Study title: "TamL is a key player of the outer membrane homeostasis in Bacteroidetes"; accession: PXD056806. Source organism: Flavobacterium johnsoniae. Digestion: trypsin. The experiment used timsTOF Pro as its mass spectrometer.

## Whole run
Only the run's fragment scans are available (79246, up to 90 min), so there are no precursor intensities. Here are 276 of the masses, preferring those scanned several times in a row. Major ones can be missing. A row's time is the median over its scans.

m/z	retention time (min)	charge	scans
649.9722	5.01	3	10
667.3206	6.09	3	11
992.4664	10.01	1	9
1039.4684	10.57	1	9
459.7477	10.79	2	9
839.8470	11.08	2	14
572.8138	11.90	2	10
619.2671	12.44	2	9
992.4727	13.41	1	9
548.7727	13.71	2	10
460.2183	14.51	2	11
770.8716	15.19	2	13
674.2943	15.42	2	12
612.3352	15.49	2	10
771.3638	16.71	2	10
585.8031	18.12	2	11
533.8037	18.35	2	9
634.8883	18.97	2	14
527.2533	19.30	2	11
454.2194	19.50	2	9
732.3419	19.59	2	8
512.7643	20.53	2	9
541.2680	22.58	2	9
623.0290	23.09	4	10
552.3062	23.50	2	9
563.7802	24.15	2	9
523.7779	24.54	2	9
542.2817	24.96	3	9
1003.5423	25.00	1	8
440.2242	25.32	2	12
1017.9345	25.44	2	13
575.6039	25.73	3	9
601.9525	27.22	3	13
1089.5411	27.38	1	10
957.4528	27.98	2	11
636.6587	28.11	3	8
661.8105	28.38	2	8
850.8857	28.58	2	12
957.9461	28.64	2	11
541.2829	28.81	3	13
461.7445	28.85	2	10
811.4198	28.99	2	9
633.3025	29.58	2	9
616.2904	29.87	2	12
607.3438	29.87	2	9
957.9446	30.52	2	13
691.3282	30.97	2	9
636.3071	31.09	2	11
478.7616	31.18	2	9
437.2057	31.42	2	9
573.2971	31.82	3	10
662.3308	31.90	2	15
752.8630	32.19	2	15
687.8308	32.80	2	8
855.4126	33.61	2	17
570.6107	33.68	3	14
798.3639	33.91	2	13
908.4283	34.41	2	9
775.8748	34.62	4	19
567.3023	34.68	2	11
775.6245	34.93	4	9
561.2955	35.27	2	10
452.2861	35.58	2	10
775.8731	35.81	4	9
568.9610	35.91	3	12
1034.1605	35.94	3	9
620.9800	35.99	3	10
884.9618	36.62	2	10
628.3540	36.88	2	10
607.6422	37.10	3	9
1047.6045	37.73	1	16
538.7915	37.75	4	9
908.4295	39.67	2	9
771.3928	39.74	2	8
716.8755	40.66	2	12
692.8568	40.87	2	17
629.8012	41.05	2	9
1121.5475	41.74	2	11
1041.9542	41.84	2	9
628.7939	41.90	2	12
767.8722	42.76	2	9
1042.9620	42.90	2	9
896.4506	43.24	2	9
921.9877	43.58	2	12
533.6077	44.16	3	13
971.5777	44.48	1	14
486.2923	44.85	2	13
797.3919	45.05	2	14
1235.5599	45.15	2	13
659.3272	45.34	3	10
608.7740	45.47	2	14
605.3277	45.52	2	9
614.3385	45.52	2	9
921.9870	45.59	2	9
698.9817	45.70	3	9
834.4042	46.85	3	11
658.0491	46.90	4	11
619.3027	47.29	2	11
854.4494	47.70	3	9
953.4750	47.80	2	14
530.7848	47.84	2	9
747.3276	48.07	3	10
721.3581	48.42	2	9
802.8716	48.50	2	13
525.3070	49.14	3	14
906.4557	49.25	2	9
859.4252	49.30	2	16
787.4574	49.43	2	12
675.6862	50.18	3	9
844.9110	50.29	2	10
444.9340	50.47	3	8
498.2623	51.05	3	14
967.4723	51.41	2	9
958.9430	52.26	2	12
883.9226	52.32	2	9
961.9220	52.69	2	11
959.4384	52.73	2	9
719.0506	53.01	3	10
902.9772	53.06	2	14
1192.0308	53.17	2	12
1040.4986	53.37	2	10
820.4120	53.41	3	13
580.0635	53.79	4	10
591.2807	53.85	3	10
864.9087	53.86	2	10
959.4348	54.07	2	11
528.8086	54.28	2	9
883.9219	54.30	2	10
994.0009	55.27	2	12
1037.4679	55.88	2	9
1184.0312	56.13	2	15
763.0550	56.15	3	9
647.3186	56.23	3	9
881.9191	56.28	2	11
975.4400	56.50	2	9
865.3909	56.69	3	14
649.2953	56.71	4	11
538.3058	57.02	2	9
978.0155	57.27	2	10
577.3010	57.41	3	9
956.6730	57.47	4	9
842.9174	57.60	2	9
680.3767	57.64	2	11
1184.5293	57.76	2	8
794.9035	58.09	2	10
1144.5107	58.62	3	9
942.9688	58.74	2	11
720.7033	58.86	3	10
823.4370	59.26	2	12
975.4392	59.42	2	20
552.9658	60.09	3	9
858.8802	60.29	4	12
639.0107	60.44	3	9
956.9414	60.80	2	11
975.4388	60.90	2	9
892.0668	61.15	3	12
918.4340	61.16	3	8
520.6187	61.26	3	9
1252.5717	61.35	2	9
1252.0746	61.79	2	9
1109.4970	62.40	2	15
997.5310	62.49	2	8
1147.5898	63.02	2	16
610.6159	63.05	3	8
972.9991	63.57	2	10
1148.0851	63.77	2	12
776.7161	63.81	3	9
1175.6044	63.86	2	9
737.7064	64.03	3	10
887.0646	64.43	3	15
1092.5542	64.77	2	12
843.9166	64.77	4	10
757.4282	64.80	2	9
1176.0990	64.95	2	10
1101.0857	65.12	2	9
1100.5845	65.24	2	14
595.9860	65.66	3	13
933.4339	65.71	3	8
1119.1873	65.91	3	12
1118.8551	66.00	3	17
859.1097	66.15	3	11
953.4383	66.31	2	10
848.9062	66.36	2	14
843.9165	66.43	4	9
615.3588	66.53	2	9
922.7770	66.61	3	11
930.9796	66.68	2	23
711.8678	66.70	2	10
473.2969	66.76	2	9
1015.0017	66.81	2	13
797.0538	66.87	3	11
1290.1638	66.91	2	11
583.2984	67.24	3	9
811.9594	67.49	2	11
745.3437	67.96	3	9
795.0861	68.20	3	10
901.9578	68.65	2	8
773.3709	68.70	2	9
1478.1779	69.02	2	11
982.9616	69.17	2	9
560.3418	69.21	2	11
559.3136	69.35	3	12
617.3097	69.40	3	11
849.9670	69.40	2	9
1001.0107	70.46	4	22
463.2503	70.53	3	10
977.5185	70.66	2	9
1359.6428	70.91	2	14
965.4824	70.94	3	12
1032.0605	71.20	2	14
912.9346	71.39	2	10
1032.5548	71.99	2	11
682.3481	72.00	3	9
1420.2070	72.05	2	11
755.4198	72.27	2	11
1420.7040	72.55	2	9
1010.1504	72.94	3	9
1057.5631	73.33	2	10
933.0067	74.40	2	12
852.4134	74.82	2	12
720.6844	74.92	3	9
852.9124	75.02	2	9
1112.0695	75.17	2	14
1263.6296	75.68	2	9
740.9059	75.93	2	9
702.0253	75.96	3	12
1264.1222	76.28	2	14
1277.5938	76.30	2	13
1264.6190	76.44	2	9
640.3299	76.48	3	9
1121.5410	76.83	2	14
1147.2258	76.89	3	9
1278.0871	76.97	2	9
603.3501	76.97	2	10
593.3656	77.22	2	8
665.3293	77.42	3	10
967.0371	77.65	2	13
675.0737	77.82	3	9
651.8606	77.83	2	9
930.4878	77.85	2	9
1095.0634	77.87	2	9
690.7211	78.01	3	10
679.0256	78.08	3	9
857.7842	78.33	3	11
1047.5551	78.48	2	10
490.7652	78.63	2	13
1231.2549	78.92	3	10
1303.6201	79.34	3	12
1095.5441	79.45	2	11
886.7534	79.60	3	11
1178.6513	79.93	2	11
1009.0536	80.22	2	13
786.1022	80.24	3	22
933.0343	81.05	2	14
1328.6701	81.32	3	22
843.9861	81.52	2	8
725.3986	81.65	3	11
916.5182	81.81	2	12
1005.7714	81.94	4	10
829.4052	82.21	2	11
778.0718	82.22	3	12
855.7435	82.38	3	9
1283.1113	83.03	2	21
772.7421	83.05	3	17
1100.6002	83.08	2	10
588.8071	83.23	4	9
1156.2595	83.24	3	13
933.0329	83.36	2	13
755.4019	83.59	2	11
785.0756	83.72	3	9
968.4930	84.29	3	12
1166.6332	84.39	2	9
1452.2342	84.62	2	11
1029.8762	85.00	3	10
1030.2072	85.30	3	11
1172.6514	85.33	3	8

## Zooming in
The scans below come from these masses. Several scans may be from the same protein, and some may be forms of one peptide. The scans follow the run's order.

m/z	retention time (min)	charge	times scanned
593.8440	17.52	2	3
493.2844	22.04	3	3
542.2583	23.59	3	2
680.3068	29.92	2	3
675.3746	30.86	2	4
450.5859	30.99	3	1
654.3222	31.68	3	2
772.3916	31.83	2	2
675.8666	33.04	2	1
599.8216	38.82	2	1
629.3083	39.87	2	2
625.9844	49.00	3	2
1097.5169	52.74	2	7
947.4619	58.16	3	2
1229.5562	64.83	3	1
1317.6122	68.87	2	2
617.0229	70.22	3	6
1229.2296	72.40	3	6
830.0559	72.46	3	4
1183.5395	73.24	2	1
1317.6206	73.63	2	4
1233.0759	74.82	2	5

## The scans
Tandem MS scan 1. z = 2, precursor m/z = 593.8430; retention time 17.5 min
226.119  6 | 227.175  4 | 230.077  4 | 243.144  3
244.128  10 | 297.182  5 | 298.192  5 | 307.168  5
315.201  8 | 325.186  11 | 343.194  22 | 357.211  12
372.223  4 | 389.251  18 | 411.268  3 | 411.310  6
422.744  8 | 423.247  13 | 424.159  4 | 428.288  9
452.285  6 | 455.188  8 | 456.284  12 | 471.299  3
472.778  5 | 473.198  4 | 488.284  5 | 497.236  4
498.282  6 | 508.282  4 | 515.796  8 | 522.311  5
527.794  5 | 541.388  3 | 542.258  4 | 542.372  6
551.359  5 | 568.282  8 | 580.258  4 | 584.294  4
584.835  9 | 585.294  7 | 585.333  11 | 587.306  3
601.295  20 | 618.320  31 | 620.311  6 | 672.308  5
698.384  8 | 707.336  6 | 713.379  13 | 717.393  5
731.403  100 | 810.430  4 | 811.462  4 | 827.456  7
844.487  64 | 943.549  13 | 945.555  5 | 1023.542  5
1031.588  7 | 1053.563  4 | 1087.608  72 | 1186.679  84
Hits:
  VGSVILNDNKK | almost certain, 99%
Interpreted peaks: 731.403 y6, 1186.679 precursor, 1087.608 y10, 844.487 y7, 618.320 y5, 343.194 b4, 601.295 y5-17, 389.251 y3, 943.549 y8, 357.211 int(GSVI), 456.284 b5, 585.333 precursor-17^2+, 325.186 b4-18, 244.128 b3, 428.288 a5, 584.835 precursor-18^2+, 315.201 a4, 515.796 y9^2+, 422.744 y7^2+, 827.456 y7-17, 226.119 b3-18, 551.359 b6-18, 1023.542 b10-17, 372.223 y3-17, 230.077 int(ND), 227.175 int(IL), 243.144 int(NK)

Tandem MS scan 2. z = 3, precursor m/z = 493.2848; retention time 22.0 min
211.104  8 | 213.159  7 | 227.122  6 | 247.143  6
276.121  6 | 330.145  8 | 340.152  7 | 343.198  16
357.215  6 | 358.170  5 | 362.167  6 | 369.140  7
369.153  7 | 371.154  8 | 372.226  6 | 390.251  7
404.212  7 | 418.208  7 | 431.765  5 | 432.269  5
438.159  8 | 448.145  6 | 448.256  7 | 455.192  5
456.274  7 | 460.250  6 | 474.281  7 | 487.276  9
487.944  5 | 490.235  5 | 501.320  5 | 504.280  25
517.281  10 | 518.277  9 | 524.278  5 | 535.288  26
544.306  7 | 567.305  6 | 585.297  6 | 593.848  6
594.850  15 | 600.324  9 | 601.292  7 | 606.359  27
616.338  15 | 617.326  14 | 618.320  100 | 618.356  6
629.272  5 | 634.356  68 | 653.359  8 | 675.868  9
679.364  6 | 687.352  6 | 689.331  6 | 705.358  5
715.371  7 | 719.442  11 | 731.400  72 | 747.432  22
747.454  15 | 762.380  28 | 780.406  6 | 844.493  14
Compared with scan 1, this peptide measures about 291.16 Da heavier. Recurring here: scan 1's y5, y6 and y7. Shifted by that mass: that scan's b3 to 535.288 (b5 here), b4 to 634.356 (b6 here), b5 to 747.432 (b7 here).
Hits:
  KYVGSVILNDNKK | almost certain, 99%
Interpreted peaks: 618.320 y5, 731.400 y6, 634.356 b6, 606.359 a6, 535.288 b5, 504.280 y4, 747.432 b7, 343.198 int(VGSV), 616.338 b6-18, 617.326 b6-17, 844.493 y7, 719.442 a7, 517.281 b5-18, 487.276 precursor-18^3+, 601.292 y5-17, 448.256 b4, 544.306 y10^2+, 213.159 int(VI), 372.226 y3-17, 593.848 y11^2+, 357.215 int(GSVI), 358.170 int(DNK)

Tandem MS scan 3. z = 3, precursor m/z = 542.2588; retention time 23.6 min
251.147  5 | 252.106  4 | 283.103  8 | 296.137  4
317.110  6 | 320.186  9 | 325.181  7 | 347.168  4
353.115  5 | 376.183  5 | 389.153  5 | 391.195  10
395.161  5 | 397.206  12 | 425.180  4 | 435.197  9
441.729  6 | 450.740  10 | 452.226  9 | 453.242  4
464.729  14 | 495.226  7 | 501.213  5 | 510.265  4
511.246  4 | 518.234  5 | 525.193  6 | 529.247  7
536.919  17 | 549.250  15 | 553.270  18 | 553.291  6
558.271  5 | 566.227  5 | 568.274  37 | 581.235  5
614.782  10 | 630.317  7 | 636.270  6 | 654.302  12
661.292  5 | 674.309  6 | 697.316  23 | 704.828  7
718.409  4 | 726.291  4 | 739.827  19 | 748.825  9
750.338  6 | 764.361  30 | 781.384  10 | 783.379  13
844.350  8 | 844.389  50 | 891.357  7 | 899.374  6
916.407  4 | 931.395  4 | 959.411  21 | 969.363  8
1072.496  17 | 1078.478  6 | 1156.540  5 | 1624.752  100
Hits:
  KEGHTLDFEGNYSK | almost certain, 99%
Interpreted peaks: 1624.752 precursor, 844.389 y7, 568.274 y5, 764.361 b7-17, 697.316 y6, 959.411 y8, 739.827 b13^2+, 553.270 b5, 1072.496 y9, 549.250 b10-17^2+, 464.729 b8^2+, 397.206 y3, 614.782 b11^2+, 391.195 b7^2+, 781.384 b7, 748.825 y13^2+, 435.197 b4-17, 452.226 b4, 529.247 b9^2+, 376.183 int(LDF), 296.137 int(GHT), 425.180 int(EGHT), 511.246 y4

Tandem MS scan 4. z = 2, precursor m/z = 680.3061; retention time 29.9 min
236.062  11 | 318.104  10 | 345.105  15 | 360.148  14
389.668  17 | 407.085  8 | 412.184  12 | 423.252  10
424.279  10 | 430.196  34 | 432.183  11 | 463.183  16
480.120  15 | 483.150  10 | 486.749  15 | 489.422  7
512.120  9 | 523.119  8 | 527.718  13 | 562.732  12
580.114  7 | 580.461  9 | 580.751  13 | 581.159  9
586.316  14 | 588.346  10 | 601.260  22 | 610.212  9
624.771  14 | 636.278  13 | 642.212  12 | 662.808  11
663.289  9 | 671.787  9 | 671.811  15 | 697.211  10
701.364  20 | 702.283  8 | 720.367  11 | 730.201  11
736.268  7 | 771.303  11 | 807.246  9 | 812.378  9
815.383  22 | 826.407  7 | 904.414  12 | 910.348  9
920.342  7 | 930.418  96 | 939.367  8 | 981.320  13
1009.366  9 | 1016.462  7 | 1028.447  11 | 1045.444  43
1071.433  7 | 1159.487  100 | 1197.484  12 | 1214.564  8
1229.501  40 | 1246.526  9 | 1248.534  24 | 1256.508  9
Hits:
  ISNDN(deam)DNYLYK | highly likely, 85%
  ISNDNDN(deam)YLYK | less likely, 15%
The fragments leave the site open.
Interpreted peaks (top candidate): 1159.487 y9, 930.418 y7, 1045.444 y8, 1229.501 y10-17, 430.196 b4, 815.383 y6, 345.105 int(NDN(deam)), 586.316 y4, 412.184 b4-18, 423.252 y3, 671.787 precursor-17^2+, 1246.526 y10, 920.342 b8-17

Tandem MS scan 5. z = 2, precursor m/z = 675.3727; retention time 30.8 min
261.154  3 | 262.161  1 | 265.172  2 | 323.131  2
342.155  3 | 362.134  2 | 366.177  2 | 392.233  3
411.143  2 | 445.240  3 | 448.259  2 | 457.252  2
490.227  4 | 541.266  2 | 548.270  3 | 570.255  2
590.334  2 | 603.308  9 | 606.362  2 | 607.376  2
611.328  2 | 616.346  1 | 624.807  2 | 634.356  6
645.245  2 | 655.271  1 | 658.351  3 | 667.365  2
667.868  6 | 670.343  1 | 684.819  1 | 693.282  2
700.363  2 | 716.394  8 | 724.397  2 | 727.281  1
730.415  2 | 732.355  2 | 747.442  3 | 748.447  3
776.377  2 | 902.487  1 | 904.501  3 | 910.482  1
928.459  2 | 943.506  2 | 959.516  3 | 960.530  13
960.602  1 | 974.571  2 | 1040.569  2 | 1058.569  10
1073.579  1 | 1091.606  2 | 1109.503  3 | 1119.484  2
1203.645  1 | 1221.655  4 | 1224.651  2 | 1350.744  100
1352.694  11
Compared with scan 2, this peptide measures about 128.10 Da lighter. Shared peaks include scan 2's b4, b6 and b7. Moved by the same mass: scan 2's y5 to 490.227 (y4 here), y6 to 603.308 (y5 here), y7 to 716.394 (y6 here).
Hits:
  KYVGSVILNDNK | almost certain, 99%
Interpreted peaks: 1058.569 y10, 603.308 y5, 716.394 y6, 634.356 b6, 490.227 y4, 1221.655 y11, 747.442 b7, 959.516 y9, 261.154 y2, 974.571 b9, 606.362 a6, 611.328 y11^2+, 448.259 b4, 730.415 b7-17, 1040.569 y10-18, 1203.645 b11, 616.346 b6-18, 902.487 y8

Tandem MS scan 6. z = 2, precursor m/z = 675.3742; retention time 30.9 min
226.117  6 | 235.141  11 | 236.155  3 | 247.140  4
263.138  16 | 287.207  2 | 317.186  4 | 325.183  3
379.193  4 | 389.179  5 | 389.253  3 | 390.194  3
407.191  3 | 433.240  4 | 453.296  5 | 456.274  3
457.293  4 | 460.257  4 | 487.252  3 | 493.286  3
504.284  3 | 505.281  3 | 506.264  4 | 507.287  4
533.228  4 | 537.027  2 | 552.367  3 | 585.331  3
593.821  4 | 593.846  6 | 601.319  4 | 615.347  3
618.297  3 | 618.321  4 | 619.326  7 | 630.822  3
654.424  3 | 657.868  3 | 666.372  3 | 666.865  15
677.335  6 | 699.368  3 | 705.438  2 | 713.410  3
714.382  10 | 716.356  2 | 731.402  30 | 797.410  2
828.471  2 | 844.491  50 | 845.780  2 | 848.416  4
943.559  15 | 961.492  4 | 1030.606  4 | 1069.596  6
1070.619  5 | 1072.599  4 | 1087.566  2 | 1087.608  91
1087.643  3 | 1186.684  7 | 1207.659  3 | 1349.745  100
Relative to scan 2, the neutral mass is about 128.10 Da lighter. Recurring here: scan 2's y4, y5, y6, y7 and y11^2+. Shifted by that mass: that scan's b5 to 407.191 (b4 here), b6 to 506.264 (b5 here).
Hits:
  YVGSVILNDNKK | almost certain, 99%
Interpreted peaks: 1349.745 precursor, 1087.608 y10, 844.491 y7, 731.402 y6, 263.138 b2, 943.559 y8, 666.865 precursor-17^2+, 235.141 a2, 714.382 y6-17, 1186.684 y11, 593.846 y11^2+, 1069.596 y10-18, 389.179 b4-18, 507.287 y9-17^2+, 506.264 b5, 618.321 y5, 1030.606 y9, 961.492 b9, 585.331 y11-17^2+, 666.372 precursor-18^2+, 487.252 y4-17, 407.191 b4, 504.284 y4, 389.253 y3, 828.471 b8-18

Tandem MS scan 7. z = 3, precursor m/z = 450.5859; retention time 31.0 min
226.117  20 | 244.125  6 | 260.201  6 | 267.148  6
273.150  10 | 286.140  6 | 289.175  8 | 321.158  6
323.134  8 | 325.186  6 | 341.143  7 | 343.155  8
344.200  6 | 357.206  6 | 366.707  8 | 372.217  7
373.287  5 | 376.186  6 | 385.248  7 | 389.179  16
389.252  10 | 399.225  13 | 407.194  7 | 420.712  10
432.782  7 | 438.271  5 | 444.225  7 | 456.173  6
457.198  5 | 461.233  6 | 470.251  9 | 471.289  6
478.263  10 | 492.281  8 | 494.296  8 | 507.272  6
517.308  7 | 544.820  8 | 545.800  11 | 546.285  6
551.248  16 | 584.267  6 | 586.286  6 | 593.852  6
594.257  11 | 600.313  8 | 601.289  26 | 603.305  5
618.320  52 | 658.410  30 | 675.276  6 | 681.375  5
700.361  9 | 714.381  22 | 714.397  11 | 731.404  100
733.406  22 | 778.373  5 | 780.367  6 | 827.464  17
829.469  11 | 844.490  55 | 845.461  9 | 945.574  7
The same neutral mass as scan 6, in a different charge state and at about the same time. The peaks in common include that scan's b4, y3, y5, y6, y7 and y11^2+.
Hits:
  YVGSVILNDNKK | almost certain, 99%
Interpreted peaks: 731.404 y6, 844.490 y7, 618.320 y5, 601.289 y5-17, 714.381 y6-17, 827.464 y7-17, 389.179 b4-18, 389.252 y3, 600.313 y5-18, 407.194 b4, 344.200 y9^3+, 593.852 y11^2+, 357.206 y6-18^2+

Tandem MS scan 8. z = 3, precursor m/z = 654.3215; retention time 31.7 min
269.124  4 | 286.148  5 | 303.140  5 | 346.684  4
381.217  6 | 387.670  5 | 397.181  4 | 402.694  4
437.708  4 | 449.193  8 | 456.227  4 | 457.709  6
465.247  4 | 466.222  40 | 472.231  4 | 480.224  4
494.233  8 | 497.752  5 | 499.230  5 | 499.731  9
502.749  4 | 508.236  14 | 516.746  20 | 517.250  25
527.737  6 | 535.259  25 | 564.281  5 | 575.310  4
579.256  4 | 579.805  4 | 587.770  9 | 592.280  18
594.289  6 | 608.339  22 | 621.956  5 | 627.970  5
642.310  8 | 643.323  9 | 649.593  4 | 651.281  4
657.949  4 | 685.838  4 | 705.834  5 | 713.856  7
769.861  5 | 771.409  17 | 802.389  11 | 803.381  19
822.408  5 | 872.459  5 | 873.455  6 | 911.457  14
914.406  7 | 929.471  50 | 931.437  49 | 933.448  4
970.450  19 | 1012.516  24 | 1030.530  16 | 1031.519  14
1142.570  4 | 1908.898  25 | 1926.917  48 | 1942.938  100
Hits:
  SRYQGPNQTGTYNLAYK | almost certain, 99%
Interpreted peaks: 929.471 y8, 931.437 b8, 466.222 b8^2+, 517.250 b4-18, 535.259 b4, 1012.516 y9-18, 608.339 y5, 516.746 b9^2+, 803.381 b7, 592.280 b5, 771.409 y6, 1030.530 y9, 508.236 b9-17^2+, 911.457 y8-18, 914.406 b8-17, 713.856 y13^2+, 381.217 y3, 457.709 b8-17^2+, 872.459 y7, 269.124 int(GPN), 579.805 y10^2+, 397.181 int(QGPN), 465.247 y8^2+, 456.227 y8-18^2+

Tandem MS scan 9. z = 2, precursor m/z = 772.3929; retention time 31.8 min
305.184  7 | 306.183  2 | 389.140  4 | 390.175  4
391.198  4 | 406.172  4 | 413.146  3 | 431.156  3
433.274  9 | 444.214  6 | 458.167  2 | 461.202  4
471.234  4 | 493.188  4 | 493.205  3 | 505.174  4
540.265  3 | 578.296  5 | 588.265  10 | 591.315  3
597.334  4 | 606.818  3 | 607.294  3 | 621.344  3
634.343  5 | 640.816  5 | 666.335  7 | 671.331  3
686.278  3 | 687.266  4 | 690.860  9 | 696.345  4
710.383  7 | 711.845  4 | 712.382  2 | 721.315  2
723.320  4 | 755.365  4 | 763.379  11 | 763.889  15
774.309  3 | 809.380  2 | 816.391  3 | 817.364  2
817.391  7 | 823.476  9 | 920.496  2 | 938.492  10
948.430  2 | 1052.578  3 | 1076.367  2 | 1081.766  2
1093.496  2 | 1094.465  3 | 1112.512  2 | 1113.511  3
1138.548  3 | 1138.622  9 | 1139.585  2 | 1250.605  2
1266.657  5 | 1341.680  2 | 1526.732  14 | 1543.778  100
Hits:
  YNQSLDLNYKTGK | almost certain, 99%
Interpreted peaks: 1543.778 precursor, 763.889 precursor-17^2+, 763.379 precursor-18^2+, 938.492 y8, 690.860 y12^2+, 1138.622 y10, 433.274 y4, 823.476 y7, 305.184 y3, 710.383 y6, 1266.657 y11, 389.140 b3-17, 391.198 int(LNY), 406.172 b3, 493.205 b4, 816.391 b7-18, 1094.465 b9-17, 721.315 b6, 817.364 b7-17, 948.430 b8, 920.496 y8-18, 1093.496 b9-18

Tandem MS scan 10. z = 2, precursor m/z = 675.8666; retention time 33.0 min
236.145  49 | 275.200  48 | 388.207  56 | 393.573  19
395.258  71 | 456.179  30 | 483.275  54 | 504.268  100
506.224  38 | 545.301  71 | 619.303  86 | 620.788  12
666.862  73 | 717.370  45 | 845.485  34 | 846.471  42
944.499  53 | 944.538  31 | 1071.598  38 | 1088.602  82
Relative to scan 6, the neutral mass is about 0.98 Da heavier. Moved by the same mass: that scan's y5 to 619.303, y7 to 845.485, y8 to 944.538, y10 to 1088.602.
Hits:
  YVGSVILN(deam)DNKK | more likely than not, 70%
  YVGSVILNDN(deam)KK | less likely, 10%
The fragments leave the site open.
Interpreted peaks (top candidate): 504.268 y4, 619.303 y5, 1088.602 y10, 666.862 precursor-18^2+, 845.485 y7, 944.538 y8

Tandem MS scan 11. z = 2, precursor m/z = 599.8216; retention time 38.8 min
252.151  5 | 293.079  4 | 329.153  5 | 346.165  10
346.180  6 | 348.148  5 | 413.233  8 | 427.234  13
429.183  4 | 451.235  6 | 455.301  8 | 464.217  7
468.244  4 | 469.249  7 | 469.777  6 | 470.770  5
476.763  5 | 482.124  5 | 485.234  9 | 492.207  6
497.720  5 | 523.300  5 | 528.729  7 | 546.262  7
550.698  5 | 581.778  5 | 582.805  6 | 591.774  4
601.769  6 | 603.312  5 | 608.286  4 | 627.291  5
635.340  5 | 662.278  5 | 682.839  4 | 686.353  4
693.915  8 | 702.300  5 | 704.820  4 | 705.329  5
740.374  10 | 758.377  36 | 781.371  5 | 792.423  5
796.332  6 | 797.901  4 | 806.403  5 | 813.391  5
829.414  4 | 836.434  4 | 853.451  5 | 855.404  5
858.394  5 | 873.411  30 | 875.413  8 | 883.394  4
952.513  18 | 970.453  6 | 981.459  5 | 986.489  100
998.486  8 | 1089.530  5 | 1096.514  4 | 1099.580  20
Hits:
  VLIDGRPSNID | almost certain, 99%
Interpreted peaks: 986.489 y9, 758.377 y7, 873.411 y8, 1099.580 y10, 952.513 b9, 740.374 y7-18, 485.234 y9-17^2+, 855.404 y8-18, 476.763 b9^2+, 468.244 b9-17^2+

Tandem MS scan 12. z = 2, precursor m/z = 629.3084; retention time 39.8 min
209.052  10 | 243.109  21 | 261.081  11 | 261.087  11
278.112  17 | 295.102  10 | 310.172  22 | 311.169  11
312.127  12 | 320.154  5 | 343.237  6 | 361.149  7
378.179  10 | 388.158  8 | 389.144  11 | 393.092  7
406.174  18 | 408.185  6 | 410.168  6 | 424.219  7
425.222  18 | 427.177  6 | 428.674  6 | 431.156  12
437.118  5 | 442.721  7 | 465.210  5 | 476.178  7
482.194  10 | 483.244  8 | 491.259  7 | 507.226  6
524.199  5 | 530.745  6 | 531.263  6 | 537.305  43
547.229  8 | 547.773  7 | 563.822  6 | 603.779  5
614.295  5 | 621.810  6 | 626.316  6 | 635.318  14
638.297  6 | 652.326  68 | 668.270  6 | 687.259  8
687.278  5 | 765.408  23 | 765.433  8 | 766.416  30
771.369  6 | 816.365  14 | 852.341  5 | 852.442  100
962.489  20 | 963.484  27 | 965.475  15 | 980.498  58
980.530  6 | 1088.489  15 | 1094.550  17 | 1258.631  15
Compared with scan 9, the neutral mass is about 286.17 Da lighter. Shared peaks include scan 9's b3. Moved by the same mass: scan 9's y6 to 424.219 (y3 here), y7 to 537.305 (y4 here), y8 to 652.326 (y5 here), y10 to 852.442 (y7 here), y11 to 980.498 (y8 here).
Hits:
  YNQSLDLNYK | almost certain, 99%
Interpreted peaks: 852.442 y7, 652.326 y5, 980.498 y8, 537.305 y4, 963.484 y8-17, 765.408 y6, 310.172 y2, 243.109 int(NQ), 962.489 y8-18, 406.174 b3, 278.112 b2, 1094.550 y9, 261.087 b2-17, 389.144 b3-17, 378.179 a3, 388.158 b3-18, 424.219 y3, 547.773 y9^2+, 476.178 b4-17

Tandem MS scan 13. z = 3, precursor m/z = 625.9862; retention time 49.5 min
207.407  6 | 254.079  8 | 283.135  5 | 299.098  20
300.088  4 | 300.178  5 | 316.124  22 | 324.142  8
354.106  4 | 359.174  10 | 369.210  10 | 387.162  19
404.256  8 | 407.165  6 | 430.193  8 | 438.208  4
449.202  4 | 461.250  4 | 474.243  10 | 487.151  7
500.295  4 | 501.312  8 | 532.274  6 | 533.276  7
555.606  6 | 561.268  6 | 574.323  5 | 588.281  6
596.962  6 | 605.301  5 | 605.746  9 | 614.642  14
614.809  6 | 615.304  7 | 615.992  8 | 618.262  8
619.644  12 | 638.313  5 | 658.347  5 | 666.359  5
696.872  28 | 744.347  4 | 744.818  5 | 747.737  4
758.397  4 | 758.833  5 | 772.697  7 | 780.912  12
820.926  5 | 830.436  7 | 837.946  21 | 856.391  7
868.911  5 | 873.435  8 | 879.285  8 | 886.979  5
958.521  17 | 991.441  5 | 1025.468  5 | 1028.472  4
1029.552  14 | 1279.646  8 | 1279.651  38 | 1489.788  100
Hits:
  SNNAPISYATVSLKEN(-nh3)GK | more likely than not, 70%
Interpreted peaks: 1489.788 y14, 1279.651 y12, 696.872 y13^2+, 316.124 b3, 837.946 y16^2+, 299.098 b3-17, 387.162 b4, 958.521 y9, 1029.552 y10, 780.912 y15^2+, 369.210 int(APIS), 430.193 y4, 532.274 int(PISYA), 758.397 y7

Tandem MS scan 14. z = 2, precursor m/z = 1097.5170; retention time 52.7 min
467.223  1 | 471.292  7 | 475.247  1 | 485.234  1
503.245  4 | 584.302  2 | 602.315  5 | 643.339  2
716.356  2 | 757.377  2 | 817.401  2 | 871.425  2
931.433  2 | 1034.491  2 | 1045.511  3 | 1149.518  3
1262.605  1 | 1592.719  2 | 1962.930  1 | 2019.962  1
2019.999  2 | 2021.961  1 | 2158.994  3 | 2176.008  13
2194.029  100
Hits:
  SSGTGIVNTDIDYNNGDPNIK | almost certain, 99%
Interpreted peaks: 2194.029 precursor, 471.292 y4, 602.315 b7, 503.245 b6, 1045.511 b11, 1149.518 y10, 716.356 b8, 1592.719 y14, 1034.491 y9, 757.377 y7, 871.425 y8, 643.339 y6, 584.302 b7-18, 817.401 b9, 475.247 a6, 2019.962 y19, 1262.605 y11, 1962.930 y18, 485.234 b6-18

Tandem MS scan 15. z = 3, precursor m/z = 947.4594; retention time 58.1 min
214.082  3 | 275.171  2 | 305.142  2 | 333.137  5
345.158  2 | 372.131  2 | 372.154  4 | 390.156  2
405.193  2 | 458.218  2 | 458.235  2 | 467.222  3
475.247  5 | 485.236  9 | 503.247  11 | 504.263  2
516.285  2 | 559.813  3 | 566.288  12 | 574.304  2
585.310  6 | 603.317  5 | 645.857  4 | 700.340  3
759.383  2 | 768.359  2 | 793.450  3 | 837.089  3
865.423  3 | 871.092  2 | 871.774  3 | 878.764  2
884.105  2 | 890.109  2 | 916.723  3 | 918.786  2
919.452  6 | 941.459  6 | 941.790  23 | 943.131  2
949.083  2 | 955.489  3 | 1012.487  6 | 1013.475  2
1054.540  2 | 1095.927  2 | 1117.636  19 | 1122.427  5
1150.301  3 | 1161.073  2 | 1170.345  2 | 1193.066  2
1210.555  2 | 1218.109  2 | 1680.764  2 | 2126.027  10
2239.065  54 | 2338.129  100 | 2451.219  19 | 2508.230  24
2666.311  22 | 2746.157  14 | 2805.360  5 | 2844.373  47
Against scan 14, the neutral mass is about 646.34 Da heavier. Shared peaks include that scan's b6. Shifted by that mass: that scan's y4 to 1117.636 (y9 here), y14 to 2239.065 (y19 here), y19 to 2666.311 (y24 here).
Hits:
  SSGTGIVNTDIDYNNGDPNIKNIYQK | highly likely, 90%
Interpreted peaks: 2338.129 y20, 2239.065 y19, 2508.230 y22, 941.790 precursor-17^3+, 2666.311 y24, 2451.219 y21, 1117.636 y9, 503.247 b6, 485.236 b6-18, 941.459 precursor-18^3+, 1012.487 y17^2+, 333.137 b4, 372.154 b5-18, 793.450 y6, 214.082 b3-18, 1161.073 y20-17^2+, 275.171 y2, 759.383 y13^2+, 1193.066 b23-18^2+, 390.156 b5

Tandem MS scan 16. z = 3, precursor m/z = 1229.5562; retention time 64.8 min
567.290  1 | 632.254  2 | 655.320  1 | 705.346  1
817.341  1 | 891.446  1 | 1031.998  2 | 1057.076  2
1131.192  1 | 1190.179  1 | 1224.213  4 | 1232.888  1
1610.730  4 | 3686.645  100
Hits:
  TAESQDANFDTQTTNPANAVN(deam)SVIYNDYIHESR | less likely, 25%
  TAESQDANFDTQTTNPANAVNSVIYN(deam)DYIHESR | less likely, 25%
The fragments leave the site open.
Interpreted peaks (top candidate): 3686.645 precursor, 1610.730 y13, 1031.998 y18^2+, 632.254 b6, 655.320 y10^2+, 817.341 b8

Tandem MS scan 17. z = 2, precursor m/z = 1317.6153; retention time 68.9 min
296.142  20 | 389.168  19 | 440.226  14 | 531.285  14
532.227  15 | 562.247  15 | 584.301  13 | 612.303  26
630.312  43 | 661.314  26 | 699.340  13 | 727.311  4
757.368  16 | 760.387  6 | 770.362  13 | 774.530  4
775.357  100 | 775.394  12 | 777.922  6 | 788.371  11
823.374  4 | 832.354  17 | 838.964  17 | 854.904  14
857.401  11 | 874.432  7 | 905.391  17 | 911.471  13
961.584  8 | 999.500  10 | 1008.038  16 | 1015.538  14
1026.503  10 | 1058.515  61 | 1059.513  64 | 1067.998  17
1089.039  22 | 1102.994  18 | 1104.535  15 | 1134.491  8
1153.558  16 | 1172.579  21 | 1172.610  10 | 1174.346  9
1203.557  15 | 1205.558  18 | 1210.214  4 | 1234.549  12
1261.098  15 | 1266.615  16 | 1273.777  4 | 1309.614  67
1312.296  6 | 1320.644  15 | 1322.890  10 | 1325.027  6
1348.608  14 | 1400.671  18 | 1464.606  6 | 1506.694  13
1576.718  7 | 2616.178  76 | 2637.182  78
Hits:
  DLTTAGASASDIMNN(deam)IPSVNVDQDGK | less likely, 25%
  DLTTAGASASDIMN(deam)NIPSVNVDQDGK | less likely, 20%
The fragments leave the site open.
Interpreted peaks (top candidate): 775.357 y7, 1059.513 y10 M+1, 1058.515 y10, 630.312 b7, 612.303 b7-18, 661.314 y6, 1400.671 y13, 562.247 y5, 1203.557 y24^2+, 1348.608 b14, 699.340 b8-18, 770.362 b9-18, 1234.549 b13, 788.371 b9, 857.401 b10-18, 874.432 y8, 1576.718 b16, 760.387 a9

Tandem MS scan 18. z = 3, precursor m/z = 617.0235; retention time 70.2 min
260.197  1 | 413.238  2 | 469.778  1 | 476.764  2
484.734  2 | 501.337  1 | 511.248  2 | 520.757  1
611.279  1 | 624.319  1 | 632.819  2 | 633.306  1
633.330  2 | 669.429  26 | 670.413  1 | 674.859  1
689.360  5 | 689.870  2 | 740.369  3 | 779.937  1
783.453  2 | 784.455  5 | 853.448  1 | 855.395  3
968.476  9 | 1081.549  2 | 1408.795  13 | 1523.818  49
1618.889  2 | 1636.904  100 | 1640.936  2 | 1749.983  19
Relative to scan 11, this peptide measures about 650.42 Da heavier. The peaks in common include that scan's b9^2+. Shifted by that mass: scan 11's y7 to 1408.795 (y13 here), y8 to 1523.818 (y14 here), y9 to 1636.904 (y15 here), y10 to 1749.983 (y16 here).
Hits:
  VLIDGRPSNIDPAQLLK | almost certain, 99%
Interpreted peaks: 1636.904 y15, 1523.818 y14, 669.429 y6, 1749.983 y16, 1408.795 y13, 784.455 y7, 1618.889 y15-18, 476.764 b9^2+, 260.197 y2, 501.337 y4, 674.859 b13^2+

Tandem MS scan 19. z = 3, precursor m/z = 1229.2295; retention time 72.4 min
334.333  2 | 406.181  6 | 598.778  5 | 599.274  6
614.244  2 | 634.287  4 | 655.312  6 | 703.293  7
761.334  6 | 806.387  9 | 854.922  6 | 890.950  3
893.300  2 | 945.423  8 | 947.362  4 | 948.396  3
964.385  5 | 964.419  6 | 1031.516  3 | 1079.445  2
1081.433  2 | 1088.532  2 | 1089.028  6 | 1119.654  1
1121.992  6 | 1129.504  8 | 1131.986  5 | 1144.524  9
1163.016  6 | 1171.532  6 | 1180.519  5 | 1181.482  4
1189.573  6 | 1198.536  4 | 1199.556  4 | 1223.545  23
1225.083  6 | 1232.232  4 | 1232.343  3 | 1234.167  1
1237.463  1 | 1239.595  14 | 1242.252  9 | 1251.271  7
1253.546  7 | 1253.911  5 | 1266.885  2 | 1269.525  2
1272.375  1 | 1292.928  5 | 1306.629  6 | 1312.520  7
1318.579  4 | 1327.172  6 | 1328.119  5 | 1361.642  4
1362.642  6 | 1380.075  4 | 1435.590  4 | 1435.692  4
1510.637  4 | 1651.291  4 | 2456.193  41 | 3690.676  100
Hits:
  TAESQDANFDTQTTNPANAVNSVIYNDYIHESR | highly likely, 90%
Interpreted peaks: 1223.545 precursor-17^3+, 703.293 b7, 599.274 y9^2+ M+1, 854.922 y14^2+, 655.312 y10^2+, 1189.573 y21^2+, 598.778 y9^2+, 964.385 b9, 1361.642 y24^2+, 1510.637 b14, 947.362 b9-17, 1031.516 y18^2+, 614.244 b6-18, 1079.445 b10, 1088.532 y19^2+

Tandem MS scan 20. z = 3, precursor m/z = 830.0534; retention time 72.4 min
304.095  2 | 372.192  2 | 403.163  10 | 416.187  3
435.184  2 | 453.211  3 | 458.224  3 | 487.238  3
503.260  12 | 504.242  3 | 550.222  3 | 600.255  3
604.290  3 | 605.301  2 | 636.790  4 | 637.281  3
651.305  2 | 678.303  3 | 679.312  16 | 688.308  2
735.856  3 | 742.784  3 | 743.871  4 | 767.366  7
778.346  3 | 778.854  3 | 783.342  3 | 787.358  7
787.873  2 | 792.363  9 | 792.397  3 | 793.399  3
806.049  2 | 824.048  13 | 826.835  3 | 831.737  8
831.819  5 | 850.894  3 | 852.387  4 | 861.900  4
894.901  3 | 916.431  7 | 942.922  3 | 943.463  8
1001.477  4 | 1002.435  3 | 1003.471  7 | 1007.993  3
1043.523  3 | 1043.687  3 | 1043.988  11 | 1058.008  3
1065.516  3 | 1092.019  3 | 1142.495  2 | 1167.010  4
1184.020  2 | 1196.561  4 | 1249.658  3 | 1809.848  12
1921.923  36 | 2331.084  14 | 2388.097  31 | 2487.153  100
Hits:
  VGMDYLIN(deam)DHNTLSFYTNQNK | about even, 45%
  VGMDYLINDHN(deam)TLSFYTNQNK | about even, 40%
The fragments leave the site open.
Interpreted peaks (top candidate): 679.312 b6, 824.048 precursor-18^3+, 1809.848 y15, 503.260 y4, 403.163 b4, 767.366 y6, 1001.477 y8, 852.387 b15-18^2+, 792.397 b7, 637.281 b11^2+, 778.854 b14-18^2+, 1092.019 y18-18^2+, 942.922 b16^2+, 787.873 b14^2+, 372.192 y3-17, 1142.495 b10-17, 304.095 int(GMD)

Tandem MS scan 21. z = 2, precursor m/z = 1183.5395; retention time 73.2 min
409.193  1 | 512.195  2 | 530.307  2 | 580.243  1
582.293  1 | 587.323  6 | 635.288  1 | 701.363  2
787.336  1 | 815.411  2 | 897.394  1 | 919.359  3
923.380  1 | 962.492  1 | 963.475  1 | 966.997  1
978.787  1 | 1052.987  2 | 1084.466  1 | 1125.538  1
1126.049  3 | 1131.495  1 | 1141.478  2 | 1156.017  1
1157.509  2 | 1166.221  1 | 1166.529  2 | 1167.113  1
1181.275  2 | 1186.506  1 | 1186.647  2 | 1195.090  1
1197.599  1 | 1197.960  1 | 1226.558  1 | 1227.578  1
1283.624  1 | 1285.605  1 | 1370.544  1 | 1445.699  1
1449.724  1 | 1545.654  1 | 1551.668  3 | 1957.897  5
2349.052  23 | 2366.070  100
Hits:
  NFFGNAGNNFGTYFNNGNIQR | almost certain, 99%
Interpreted peaks: 2366.070 precursor, 587.323 y5, 1957.897 y18, 1551.668 b14, 919.359 b9-17, 815.411 y7, 701.363 y6, 530.307 y4, 1052.987 y19^2+, 409.193 b3, 1283.624 y11, 1125.538 y9, 580.243 b5, 962.492 y8

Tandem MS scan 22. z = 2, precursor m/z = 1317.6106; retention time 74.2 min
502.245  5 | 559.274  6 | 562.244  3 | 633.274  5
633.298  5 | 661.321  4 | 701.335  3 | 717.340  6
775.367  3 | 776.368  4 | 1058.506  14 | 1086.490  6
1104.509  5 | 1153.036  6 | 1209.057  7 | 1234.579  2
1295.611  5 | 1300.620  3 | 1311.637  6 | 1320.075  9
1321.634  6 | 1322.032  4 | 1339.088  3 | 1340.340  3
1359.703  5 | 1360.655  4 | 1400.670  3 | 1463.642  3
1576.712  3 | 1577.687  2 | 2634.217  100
Hits:
  DLTTAGASASDIMNN(deam)IPSVNVDQDGK | about even, 50%
  DLTTAGASASDIMN(deam)NIPSVNVDQDGK | about even, 40%
The fragments leave the site open.
Interpreted peaks (top candidate): 2634.217 precursor, 1058.506 y10, 559.274 b6, 717.340 b8, 1153.036 y23^2+, 502.245 b5, 661.321 y6, 775.367 y7, 1463.642 b15, 1576.712 b16, 562.244 y5, 1400.670 y13, 1234.579 b13

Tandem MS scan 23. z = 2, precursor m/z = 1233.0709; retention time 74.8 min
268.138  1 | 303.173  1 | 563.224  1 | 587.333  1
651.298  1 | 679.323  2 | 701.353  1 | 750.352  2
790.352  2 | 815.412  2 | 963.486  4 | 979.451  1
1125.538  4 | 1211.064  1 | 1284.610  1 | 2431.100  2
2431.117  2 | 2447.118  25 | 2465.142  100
Relative to scan 21, the neutral mass is about 99.06 Da heavier. Recurring here: scan 21's y5, y7 and y9.
Hits:
  VNFFGNAGNNFGTYFNNGNIQR | highly likely, 90%
Interpreted peaks: 2465.142 precursor, 1125.538 y9, 815.412 y7, 790.352 b8-17, 679.323 b6, 750.352 b7, 303.173 y2, 587.333 y5, 979.451 y18^2+

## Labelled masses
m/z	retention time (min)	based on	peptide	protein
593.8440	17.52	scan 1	VGSVILNDNKK	TonB-dependent receptor, plug (A5FND7)
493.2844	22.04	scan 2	KYVGSVILNDNKK	TonB-dependent receptor, plug (A5FND7)
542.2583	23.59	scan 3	KEGHTLDFEGNYSK	TonB-dependent receptor, plug (A5FND7)
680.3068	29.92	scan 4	ISNDN(deam)DNYLYK (site uncertain)	TonB-dependent receptor, plug (A5FND7)
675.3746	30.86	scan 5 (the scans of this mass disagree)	KYVGSVILNDNK	TonB-dependent receptor, plug (A5FND7)
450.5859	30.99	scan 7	YVGSVILNDNKK	TonB-dependent receptor, plug (A5FND7)
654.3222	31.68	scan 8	SRYQGPNQTGTYNLAYK	TonB-dependent receptor, plug (A5FND7)
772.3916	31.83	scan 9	YNQSLDLNYKTGK	TonB-dependent receptor, plug (A5FND7)
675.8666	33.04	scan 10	YVGSVILN(deam)DNKK (uncertain)	TonB-dependent receptor, plug (A5FND7), if the peptide is right
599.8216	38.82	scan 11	VLIDGRPSNID	TonB-dependent receptor, plug (A5FND7)
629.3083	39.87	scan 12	YNQSLDLNYK	TonB-dependent receptor, plug (A5FND7)
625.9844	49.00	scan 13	SNNAPISYATVSLKEN(-nh3)GK (uncertain)	TonB-dependent receptor, plug (A5FND7), if the peptide is right
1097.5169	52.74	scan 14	SSGTGIVNTDIDYNNGDPNIK	TonB-dependent receptor, plug (A5FND7)
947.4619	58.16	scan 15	SSGTGIVNTDIDYNNGDPNIKNIYQK	TonB-dependent receptor, plug (A5FND7)
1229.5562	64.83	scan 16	TAESQDANFDTQTTNPANAVN(deam)SVIYNDYIHESR (only a guess)	TonB-dependent receptor, plug (A5FND7), if the peptide is right
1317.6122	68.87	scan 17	DLTTAGASASDIMNN(deam)IPSVNVDQDGK (only a guess)	TonB-dependent receptor, plug (A5FND7), if the peptide is right
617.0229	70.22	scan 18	VLIDGRPSNIDPAQLLK	TonB-dependent receptor, plug (A5FND7)
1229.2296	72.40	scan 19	TAESQDANFDTQTTNPANAVNSVIYNDYIHESR	TonB-dependent receptor, plug (A5FND7)
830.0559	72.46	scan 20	VGMDYLIN(deam)DHNTLSFYTNQNK (site uncertain)	TonB-dependent receptor, plug (A5FND7)
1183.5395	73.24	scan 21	NFFGNAGNNFGTYFNNGNIQR	TonB-dependent receptor, plug (A5FND7)
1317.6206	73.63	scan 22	DLTTAGASASDIMNN(deam)IPSVNVDQDGK (site uncertain)	TonB-dependent receptor, plug (A5FND7)
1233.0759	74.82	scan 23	VNFFGNAGNNFGTYFNNGNIQR	TonB-dependent receptor, plug (A5FND7)

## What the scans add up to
- Scans 1, 2, 3, 4, 5, 6, 7, 8, 9, 11, 12, 14, 15, 18, 19, 20, 21, 22 and 23: 18 peptides of TonB-dependent receptor, plug (Fjoh_0252, A5FND7). These scans cover residues 84-96, 137-162, 173-189, 246-280, 291-365 and 370-416 of its 805 residues. Scans 10, 13, 16 and 17 may belong here too.